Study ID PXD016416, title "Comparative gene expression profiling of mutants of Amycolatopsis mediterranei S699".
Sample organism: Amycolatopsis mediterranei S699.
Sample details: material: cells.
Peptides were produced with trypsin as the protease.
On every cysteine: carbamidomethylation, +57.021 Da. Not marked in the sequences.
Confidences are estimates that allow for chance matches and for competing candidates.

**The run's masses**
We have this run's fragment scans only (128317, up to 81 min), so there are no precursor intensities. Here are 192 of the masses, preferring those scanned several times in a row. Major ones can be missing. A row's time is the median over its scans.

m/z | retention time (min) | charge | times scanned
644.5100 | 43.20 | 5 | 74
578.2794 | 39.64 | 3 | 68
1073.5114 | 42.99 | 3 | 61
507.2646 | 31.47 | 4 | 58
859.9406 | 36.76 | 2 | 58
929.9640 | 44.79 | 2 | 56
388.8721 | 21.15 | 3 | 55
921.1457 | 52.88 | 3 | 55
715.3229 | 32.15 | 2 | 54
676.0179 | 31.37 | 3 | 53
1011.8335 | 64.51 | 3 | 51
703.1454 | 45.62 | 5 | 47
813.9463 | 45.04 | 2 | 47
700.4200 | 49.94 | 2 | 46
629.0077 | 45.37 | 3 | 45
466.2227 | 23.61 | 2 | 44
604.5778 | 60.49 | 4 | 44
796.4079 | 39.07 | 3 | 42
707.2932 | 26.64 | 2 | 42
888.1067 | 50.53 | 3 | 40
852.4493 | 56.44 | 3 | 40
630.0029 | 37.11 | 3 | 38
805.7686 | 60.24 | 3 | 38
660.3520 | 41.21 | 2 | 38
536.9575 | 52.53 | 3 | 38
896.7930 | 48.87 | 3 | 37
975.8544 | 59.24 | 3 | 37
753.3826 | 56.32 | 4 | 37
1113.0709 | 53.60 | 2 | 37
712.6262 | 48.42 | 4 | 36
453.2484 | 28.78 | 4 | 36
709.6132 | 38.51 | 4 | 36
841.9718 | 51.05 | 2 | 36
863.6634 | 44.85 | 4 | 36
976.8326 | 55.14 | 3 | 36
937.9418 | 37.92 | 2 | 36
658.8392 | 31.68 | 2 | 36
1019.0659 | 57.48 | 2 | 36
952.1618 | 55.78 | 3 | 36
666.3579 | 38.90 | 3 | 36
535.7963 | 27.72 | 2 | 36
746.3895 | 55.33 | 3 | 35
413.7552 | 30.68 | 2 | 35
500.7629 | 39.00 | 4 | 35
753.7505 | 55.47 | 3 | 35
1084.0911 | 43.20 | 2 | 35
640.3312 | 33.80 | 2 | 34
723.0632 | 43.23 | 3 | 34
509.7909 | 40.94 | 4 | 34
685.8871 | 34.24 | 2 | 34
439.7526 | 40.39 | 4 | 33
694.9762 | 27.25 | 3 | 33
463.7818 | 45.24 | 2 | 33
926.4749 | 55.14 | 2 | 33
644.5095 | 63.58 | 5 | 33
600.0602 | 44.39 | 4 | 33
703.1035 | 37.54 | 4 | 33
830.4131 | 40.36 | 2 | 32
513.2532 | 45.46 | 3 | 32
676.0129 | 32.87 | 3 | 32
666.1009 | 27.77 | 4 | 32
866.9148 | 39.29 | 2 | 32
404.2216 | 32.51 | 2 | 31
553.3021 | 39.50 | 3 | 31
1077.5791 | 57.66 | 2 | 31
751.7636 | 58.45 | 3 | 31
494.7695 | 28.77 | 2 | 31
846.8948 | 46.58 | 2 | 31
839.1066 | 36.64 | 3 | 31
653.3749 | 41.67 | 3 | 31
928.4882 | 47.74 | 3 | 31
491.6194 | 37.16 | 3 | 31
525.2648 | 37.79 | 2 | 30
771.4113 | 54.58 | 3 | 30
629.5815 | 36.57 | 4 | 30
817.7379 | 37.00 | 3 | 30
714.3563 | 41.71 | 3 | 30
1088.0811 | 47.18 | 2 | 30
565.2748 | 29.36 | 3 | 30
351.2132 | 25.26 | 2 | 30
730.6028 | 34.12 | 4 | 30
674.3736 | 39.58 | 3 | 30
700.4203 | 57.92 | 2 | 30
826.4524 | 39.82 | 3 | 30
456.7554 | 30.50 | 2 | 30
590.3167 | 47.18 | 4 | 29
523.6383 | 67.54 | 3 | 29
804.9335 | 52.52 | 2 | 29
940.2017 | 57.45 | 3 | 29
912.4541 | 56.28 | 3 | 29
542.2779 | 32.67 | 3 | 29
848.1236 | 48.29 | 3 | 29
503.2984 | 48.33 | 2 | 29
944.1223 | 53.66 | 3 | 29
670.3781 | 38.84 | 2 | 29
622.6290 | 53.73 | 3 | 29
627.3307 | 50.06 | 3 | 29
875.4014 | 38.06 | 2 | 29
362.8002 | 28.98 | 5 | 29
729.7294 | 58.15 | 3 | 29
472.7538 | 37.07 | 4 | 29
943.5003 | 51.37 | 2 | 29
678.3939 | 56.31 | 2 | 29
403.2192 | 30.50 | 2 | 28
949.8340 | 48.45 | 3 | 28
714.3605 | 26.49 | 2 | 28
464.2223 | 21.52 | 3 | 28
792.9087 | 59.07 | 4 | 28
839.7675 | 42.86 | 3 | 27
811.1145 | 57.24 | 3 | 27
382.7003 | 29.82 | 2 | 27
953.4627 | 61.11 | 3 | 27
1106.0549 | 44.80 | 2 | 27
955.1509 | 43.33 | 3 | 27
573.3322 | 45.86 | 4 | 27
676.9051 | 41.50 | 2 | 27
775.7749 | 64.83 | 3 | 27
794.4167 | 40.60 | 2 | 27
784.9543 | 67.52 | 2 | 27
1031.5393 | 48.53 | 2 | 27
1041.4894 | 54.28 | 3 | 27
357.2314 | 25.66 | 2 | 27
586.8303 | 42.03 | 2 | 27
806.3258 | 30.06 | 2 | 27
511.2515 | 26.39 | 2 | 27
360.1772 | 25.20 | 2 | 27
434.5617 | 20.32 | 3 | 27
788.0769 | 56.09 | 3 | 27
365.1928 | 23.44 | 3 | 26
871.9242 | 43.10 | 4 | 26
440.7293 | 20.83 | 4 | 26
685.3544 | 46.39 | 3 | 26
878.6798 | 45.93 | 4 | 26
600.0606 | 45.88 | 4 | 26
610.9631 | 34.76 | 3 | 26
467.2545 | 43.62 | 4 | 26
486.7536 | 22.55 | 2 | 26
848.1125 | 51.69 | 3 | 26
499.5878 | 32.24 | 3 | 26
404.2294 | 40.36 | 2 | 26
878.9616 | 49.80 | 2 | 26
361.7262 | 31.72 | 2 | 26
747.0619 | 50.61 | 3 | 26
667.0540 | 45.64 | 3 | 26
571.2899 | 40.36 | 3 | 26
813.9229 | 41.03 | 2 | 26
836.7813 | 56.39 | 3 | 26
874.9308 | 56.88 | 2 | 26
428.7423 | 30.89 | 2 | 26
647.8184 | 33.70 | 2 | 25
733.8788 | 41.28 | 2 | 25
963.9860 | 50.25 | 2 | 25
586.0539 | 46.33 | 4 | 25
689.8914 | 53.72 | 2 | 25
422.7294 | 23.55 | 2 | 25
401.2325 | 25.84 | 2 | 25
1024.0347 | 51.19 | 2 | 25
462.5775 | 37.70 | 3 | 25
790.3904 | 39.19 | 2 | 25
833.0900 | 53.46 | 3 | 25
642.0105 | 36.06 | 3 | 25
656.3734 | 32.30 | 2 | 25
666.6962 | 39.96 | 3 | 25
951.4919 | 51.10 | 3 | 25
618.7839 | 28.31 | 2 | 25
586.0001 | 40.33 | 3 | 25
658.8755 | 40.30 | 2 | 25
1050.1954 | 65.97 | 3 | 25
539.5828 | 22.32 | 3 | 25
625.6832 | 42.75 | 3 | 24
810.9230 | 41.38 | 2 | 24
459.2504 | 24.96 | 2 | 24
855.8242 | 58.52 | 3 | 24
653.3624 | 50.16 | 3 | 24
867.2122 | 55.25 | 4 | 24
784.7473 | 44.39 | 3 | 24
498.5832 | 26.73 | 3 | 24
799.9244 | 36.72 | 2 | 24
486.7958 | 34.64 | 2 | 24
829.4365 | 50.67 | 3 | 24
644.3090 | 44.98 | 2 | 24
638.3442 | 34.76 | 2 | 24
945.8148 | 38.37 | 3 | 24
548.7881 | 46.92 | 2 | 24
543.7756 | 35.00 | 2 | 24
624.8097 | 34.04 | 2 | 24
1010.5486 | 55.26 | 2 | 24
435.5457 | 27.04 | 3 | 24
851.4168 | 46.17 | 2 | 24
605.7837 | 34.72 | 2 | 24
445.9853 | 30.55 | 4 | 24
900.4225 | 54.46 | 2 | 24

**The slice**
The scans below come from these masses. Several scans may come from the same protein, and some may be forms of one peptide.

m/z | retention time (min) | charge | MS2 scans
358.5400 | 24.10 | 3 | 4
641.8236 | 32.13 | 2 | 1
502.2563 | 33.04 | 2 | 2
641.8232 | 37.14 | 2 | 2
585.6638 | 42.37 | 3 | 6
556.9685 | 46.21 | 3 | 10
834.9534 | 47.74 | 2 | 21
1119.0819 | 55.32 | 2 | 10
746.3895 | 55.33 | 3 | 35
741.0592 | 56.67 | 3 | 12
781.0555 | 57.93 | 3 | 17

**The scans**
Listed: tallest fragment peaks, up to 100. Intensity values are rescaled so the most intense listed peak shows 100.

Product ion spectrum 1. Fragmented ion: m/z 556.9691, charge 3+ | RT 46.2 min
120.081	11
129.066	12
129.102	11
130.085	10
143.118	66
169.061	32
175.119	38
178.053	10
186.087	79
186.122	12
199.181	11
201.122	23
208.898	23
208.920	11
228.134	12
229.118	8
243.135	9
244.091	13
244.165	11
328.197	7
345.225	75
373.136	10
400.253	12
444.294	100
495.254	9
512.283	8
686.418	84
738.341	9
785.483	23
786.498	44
Peptide: GQINVNEEVEIVGIR (0.99)
Fragment annotation:
169.061  b2-NH3
175.119  y1
186.087  b2
201.122  int. EV-CO
228.134  int. IN
229.118  int. EV
243.135  int. EI
244.091  int. NE
328.197  y3-NH3
345.225  y3
373.136  int. NEE
444.294  y4
495.254  b5-NH3
512.283  b5
686.418  y6
738.341  b7-NH3
785.483  y7

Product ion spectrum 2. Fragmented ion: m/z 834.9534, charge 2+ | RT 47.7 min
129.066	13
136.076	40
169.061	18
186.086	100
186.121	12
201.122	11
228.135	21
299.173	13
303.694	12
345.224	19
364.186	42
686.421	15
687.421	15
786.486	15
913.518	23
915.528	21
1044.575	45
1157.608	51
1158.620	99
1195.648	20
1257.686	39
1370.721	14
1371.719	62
Same neutral mass as scan 1, at another charge, but 2 min later. Recurring here: scan 1's b2, y3 and y6.
Peptide: GQINVNEEVEIVGIR (0.90)
Fragment annotation:
169.061  b2-NH3
186.086  b2
299.173  b3
345.224  y3
686.421  y6
1157.608  y10
1370.721  y12

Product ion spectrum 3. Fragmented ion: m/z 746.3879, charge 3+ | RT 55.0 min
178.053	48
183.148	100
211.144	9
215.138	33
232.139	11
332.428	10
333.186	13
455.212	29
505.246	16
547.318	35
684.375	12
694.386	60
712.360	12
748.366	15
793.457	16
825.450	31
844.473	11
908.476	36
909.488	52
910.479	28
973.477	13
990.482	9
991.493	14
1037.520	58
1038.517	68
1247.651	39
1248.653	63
Peptide: ELDKPFLM[Oxidation]PIEDVFTITGR (0.90)
Fragment annotation:
183.148  int. PI-CO
211.144  int. PI
215.138  a2
232.139  y2
333.186  y3
455.212  int. PIED
505.246  int. PFLM[Oxidation]
547.318  y5
694.386  y6
712.360  b6-H2O
793.457  y7
825.450  b7-H2O
908.476  y8
973.477  b8-NH3
990.482  b8
1037.520  y9
1038.517  y9 13C
1247.651  y11

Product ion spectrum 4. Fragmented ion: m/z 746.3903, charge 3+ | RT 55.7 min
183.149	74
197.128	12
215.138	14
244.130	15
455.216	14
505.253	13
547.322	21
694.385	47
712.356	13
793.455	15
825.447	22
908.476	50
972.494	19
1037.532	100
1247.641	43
The same precursor as scan 3. Recurring here: scan 3's y5, y6, y7, y8, y9 and y11.
Peptide: ELDKPFLM[Oxidation]PIEDVFTITGR (0.90)
Fragment annotation:
215.138  a2
244.130  int. DK
455.216  int. PIED
547.322  y5
694.385  y6
712.356  b6-H2O
793.455  y7
825.447  b7-H2O
908.476  y8
972.494  b8-H2O
1037.532  y9
1247.641  y11

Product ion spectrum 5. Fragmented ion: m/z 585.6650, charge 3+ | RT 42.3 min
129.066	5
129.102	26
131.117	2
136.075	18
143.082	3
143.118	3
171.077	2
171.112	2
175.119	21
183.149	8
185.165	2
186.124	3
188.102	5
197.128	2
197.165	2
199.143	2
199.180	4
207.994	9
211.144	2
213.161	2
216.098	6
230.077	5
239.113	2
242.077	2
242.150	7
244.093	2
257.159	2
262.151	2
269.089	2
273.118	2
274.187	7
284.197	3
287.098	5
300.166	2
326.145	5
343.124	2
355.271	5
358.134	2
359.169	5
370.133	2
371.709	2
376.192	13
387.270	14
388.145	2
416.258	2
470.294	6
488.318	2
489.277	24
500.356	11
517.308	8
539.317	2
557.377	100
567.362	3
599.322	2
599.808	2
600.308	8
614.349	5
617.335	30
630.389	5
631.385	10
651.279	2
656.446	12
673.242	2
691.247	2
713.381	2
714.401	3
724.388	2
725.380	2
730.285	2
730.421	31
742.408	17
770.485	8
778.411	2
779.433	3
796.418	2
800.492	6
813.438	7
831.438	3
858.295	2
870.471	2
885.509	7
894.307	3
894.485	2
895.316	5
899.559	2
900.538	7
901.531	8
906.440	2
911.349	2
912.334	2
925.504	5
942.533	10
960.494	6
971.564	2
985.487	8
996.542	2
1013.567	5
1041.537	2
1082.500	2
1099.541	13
Peptide: KLLDSGQAGDNVGLLVR (0.99)
Fragment annotation:
129.066  int. AG
143.118  int. GL-CO
171.112  int. GL
175.119  y1
185.165  int. LV-CO
213.161  int. LV
230.077  int. DN
244.093  int. AGD
257.159  y2-NH3
273.118  int. SGQ
274.187  y2
284.197  int. GLL
287.098  int. GDN
355.271  b3
358.134  int. AGDN
371.709  b7++
387.270  y3
470.294  b4
500.356  y4
539.317  b5-H2O
557.377  y5
599.808  b12++
614.349  b6
656.446  y6
724.388  b7-H2O
725.380  b7-NH3
742.408  b7
770.485  y7
796.418  b8-NH3
813.438  b8
870.471  b9
885.509  y8
925.504  y9-NH3
942.533  y9
985.487  b10
996.542  y10-NH3
1013.567  y10
1082.500  b11-NH3
1099.541  b11
Likely interfering peptide: NTDGSTDYGILQINSR/3 at m/z 585.28, with b2 216.098, y2 262.151, y3 376.192, b4 388.145, y4 489.277, y5 617.335, b7 691.247, y6 730.421

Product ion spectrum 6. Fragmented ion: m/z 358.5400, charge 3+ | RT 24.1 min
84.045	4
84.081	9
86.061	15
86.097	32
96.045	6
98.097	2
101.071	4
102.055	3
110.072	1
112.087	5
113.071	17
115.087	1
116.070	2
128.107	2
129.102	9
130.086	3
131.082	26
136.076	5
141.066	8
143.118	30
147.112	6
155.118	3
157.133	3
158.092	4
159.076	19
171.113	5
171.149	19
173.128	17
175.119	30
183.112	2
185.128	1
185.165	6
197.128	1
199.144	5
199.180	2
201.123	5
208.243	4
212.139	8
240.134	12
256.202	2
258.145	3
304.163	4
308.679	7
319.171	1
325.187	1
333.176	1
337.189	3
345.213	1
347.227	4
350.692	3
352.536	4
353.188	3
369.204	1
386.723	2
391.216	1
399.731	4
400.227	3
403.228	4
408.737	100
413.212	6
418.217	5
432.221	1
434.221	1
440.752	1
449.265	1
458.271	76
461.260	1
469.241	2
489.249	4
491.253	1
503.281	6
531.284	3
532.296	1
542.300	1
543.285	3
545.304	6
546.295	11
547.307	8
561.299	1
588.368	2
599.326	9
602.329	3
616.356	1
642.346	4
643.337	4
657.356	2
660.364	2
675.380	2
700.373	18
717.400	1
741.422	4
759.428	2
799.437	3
Peptide: GTVVTGRVER (0.99)
Fragment annotation:
84.045  imm E-H2O
102.055  imm E
112.087  imm R-NH3
131.082  a2
141.066  b2-H2O
158.092  y1-NH3
159.076  b2
171.149  int. VV-CO
173.128  int. TV-CO
175.119  y1
183.112  int. TV-H2O
199.144  int. VV
201.123  int. TV
240.134  b3-H2O
258.145  b3
304.163  y2
308.679  y5++
350.692  y6-NH3++
352.536  parent-H2O+++
399.731  y7-H2O++
400.227  y7-NH3++
403.228  y3
408.737  y7++
449.265  y8-H2O++
458.271  y8++
542.300  y4-NH3
599.326  y5-NH3
616.356  y5
700.373  y6-NH3
717.400  y6
799.437  y7-NH3

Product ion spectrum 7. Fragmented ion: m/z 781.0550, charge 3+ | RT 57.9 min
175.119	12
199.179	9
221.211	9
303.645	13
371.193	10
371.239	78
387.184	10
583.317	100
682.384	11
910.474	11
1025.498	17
Peptide: WSEAVLELMSAVDNNVPDPVR (0.90)
Fragment annotation:
175.119  y1
371.239  y3
387.184  int. SEAV
583.317  y5
682.384  y6
910.474  y8
1025.498  y9

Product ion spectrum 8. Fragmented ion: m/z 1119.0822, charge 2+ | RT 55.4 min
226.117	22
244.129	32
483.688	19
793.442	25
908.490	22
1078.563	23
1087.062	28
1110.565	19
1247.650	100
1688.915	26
Same neutral mass as scan 4, at another charge and at about the same time. Shared peaks include scan 4's y7, y8 and y11.
Peptide: ELDKPFLM[Oxidation]PIEDVFTITGR (0.60); anything else (0.40)
Fragment annotation:
244.129  int. DK
793.442  y7
908.490  y8
1110.565  parent-NH3++
1247.650  y11

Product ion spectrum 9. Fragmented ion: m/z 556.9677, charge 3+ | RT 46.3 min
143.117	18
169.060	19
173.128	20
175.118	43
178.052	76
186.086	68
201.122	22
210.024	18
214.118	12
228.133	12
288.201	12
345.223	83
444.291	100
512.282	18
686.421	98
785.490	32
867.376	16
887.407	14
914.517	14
Same precursor as scan 1 and at about the same time. Recurring here: that scan's b2, b5, y1, y3, y4, y6 and y7.
Peptide: GQINVNEEVEIVGIR (0.99)
Fragment annotation:
169.060  b2-NH3
175.118  y1
186.086  b2
214.118  int. NV
228.133  int. IN
288.201  y2
345.223  y3
444.291  y4
512.282  b5
686.421  y6
785.490  y7
867.376  b8-NH3
914.517  y8

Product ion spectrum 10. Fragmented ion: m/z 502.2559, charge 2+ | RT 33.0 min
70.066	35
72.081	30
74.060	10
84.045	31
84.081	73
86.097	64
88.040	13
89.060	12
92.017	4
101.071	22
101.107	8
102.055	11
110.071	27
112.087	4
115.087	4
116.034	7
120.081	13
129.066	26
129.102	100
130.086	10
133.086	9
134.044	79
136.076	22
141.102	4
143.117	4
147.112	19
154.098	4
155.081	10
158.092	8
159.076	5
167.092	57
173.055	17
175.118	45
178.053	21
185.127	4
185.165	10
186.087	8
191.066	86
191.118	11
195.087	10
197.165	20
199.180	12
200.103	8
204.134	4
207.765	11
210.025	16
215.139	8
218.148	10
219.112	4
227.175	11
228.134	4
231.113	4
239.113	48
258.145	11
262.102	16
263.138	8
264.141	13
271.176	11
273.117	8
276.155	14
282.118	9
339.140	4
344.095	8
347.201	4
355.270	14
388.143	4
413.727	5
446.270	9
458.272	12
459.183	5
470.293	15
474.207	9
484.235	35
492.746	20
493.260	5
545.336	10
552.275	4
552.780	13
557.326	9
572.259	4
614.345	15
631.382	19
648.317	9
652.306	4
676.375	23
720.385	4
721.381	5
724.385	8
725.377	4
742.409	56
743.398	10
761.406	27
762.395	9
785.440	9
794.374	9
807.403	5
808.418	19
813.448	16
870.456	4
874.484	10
Relative to scan 5, this peptide measures about 751.48 Da lighter. The peaks in common include that scan's b3, b4, b6, b7, b8 and b9.
Peptide: KLLDSGQAGD (0.99)
Fragment annotation:
84.045  imm Q-NH3
84.081  imm K-NH3
86.097  imm L/I
88.040  imm D
101.071  imm Q
101.107  a1
116.034  y1-H2O
134.044  y1
173.055  y2-H2O
191.066  y2
262.102  y3
273.117  int. SGQ
355.270  b3
388.143  int. DSGQ
470.293  b4
557.326  b5
614.345  b6
724.385  b7-H2O
725.377  b7-NH3
742.409  b7
813.448  b8
870.456  b9

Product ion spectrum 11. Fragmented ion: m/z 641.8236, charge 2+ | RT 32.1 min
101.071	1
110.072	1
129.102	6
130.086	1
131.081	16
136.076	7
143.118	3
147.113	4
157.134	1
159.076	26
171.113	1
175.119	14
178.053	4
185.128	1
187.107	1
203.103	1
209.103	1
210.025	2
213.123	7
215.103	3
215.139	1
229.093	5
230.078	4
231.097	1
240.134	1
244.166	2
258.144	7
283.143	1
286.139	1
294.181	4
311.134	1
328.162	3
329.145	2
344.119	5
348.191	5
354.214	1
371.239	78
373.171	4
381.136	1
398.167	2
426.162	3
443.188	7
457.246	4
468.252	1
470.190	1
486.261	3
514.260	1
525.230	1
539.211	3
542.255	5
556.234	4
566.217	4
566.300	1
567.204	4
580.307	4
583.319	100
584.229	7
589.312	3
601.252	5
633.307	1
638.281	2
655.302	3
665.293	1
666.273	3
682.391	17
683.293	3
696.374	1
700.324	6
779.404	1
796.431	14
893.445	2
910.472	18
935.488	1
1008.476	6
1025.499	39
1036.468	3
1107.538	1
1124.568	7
Relative to scan 7, this peptide measures about 1058.51 Da lighter. Recurring here: that scan's y1, y3, y5, y6, y8 and y9.
Peptide: SAVDNNVPDPVR (0.99)
Fragment annotation:
131.081  a2
143.118  int. AV-CO
159.076  b2
171.113  int. AV
175.119  y1
187.107  int. VD-CO
215.103  int. VD
229.093  int. NN
230.078  int. DN
240.134  b3-H2O
258.144  b3
286.139  int. AVD
328.162  int. NNV
329.145  int. VDN
344.119  int. DNN
354.214  y3-NH3
371.239  y3
373.171  b4
443.188  int. VDNN
468.252  y4-H2O
470.190  b5-NH3
583.319  y5
584.229  b6-NH3
601.252  b6
633.307  parent-NH3++
682.391  y6
683.293  b7-NH3
700.324  b7
779.404  y7-NH3
796.431  y7
893.445  y8-NH3
910.472  y8
1008.476  y9-NH3
1025.499  y9
1107.538  y10-NH3
1124.568  y10

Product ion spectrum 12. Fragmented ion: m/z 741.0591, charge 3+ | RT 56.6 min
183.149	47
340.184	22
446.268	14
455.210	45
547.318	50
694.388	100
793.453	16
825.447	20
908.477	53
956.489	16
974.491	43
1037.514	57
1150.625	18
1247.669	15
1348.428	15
Relative to scan 3, the neutral mass is about 15.99 Da lighter. Recurring here: that scan's y5, y6, y7, y8, y9 and y11. Shifted by that mass: that scan's b8 to 974.491.
Peptide: ELDKPFLMPIEDVFTITGR (0.90)
Fragment annotation:
340.184  int. PIE
446.268  y4
455.210  int. PIED
547.318  y5
694.388  y6
793.453  y7
825.447  b7-H2O
908.477  y8
956.489  b8-H2O
974.491  b8
1037.514  y9
1150.625  y10
1247.669  y11

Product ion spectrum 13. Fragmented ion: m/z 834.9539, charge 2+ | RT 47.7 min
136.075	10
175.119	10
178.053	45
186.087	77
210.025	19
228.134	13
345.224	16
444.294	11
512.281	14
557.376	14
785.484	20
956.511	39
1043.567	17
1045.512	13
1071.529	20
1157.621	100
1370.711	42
The same precursor as scan 2 and at about the same time. The peaks in common include scan 2's b2, y3, y10 and y12.
Peptide: GQINVNEEVEIVGIR (0.99)
Fragment annotation:
175.119  y1
186.087  b2
228.134  int. IN
345.224  y3
444.294  y4
512.281  b5
557.376  y5
785.484  y7
1043.567  y9
1157.621  y10
1370.711  y12

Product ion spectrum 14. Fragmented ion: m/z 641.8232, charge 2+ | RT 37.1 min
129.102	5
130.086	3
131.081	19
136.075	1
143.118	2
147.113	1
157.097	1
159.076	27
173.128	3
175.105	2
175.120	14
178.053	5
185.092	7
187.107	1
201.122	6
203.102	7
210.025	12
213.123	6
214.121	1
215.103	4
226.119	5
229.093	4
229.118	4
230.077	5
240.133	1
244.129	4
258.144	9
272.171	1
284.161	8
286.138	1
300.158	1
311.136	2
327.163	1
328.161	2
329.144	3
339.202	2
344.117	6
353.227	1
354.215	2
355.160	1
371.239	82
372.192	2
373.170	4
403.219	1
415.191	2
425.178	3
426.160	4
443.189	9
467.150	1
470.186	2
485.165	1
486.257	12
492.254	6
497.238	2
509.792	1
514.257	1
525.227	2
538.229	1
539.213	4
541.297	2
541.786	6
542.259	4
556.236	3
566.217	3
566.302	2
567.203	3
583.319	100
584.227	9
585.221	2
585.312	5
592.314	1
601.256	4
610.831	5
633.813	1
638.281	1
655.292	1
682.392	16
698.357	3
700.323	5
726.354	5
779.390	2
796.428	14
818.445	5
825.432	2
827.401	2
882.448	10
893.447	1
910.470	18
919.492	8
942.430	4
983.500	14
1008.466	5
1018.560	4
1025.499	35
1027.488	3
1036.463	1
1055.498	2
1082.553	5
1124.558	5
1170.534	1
The same precursor as scan 11, but 5 min later. Recurring here: scan 11's y1, y3, y5, y6, y7, y8, y9 and y10.
Peptide: SAVDNNVPDPVR (0.99)
Fragment annotation:
131.081  a2
159.076  b2
175.120  y1
187.107  int. VD-CO
215.103  int. VD
229.093  int. NN
230.077  int. DN
240.133  b3-H2O
258.144  b3
286.138  int. AVD
328.161  int. NNV
329.144  int. VDN
344.117  int. DNN
353.227  y3-H2O
354.215  y3-NH3
355.160  b4-H2O
371.239  y3
373.170  b4
443.189  int. VDNN
470.186  b5-NH3
583.319  y5
584.227  b6-NH3
601.256  b6
682.392  y6
700.323  b7
796.428  y7
893.447  y8-NH3
910.470  y8
1008.466  y9-NH3
1025.499  y9
1124.558  y10

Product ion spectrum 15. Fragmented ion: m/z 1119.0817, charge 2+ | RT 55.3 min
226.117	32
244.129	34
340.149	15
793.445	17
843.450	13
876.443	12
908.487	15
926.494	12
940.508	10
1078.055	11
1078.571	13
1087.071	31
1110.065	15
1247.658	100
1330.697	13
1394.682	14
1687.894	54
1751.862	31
Same neutral mass as scan 4, in a different charge state and at about the same time. The peaks in common include that scan's y7, y8 and y11.
Peptide: ELDKPFLM[Oxidation]PIEDVFTITGR (0.90)
Fragment annotation:
340.149  b3-H2O
793.445  y7
843.450  b7
876.443  y15++
908.487  y8
926.494  b8-CH4SO
940.508  y16++
1087.071  parent-CH4SO++
1110.065  parent-H2O++
1247.658  y11
1394.682  y12
1687.894  y15-CH4SO
1751.862  y15

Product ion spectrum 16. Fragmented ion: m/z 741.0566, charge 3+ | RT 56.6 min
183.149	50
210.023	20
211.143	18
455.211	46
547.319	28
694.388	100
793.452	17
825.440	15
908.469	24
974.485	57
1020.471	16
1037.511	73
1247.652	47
Same precursor as scan 12 and at about the same time. The peaks in common include that scan's b8, y5, y6, y7, y8, y9 and y11.
Peptide: ELDKPFLMPIEDVFTITGR (0.90)
Fragment annotation:
183.149  int. PI-CO
211.143  int. PI
455.211  int. PIED
547.319  y5
694.388  y6
793.452  y7
825.440  b7-H2O
908.469  y8
974.485  b8
1020.471  y9-NH3
1037.511  y9
1247.652  y11

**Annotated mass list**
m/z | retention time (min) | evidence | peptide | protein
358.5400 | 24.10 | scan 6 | GTVVTGRVER | tuf
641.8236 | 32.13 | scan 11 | SAVDNNVPDPVR | tuf
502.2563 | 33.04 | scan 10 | KLLDSGQAGD | tuf
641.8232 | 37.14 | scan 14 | SAVDNNVPDPVR | tuf
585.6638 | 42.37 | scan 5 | KLLDSGQAGDNVGLLVR | tuf
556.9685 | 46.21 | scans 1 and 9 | GQINVNEEVEIVGIR | tuf
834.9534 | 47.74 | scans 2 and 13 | GQINVNEEVEIVGIR | tuf
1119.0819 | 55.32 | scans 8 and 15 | ELDKPFLM[Oxidation]PIEDVFTITGR | tuf
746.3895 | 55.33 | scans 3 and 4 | ELDKPFLM[Oxidation]PIEDVFTITGR | tuf
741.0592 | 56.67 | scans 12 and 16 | ELDKPFLMPIEDVFTITGR | tuf
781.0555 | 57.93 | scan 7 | WSEAVLELMSAVDNNVPDPVR | tuf

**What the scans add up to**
- Scans 1, 2, 3, 4, 5, 6, 7, 9, 10, 11, 12, 13, 14, 15 and 16: 7 peptides of Elongation factor Tu (tuf, A0A9R0NR97). These scans cover residues 187-251 and 267-283 of its 397 residues. Scan 8 may belong here too.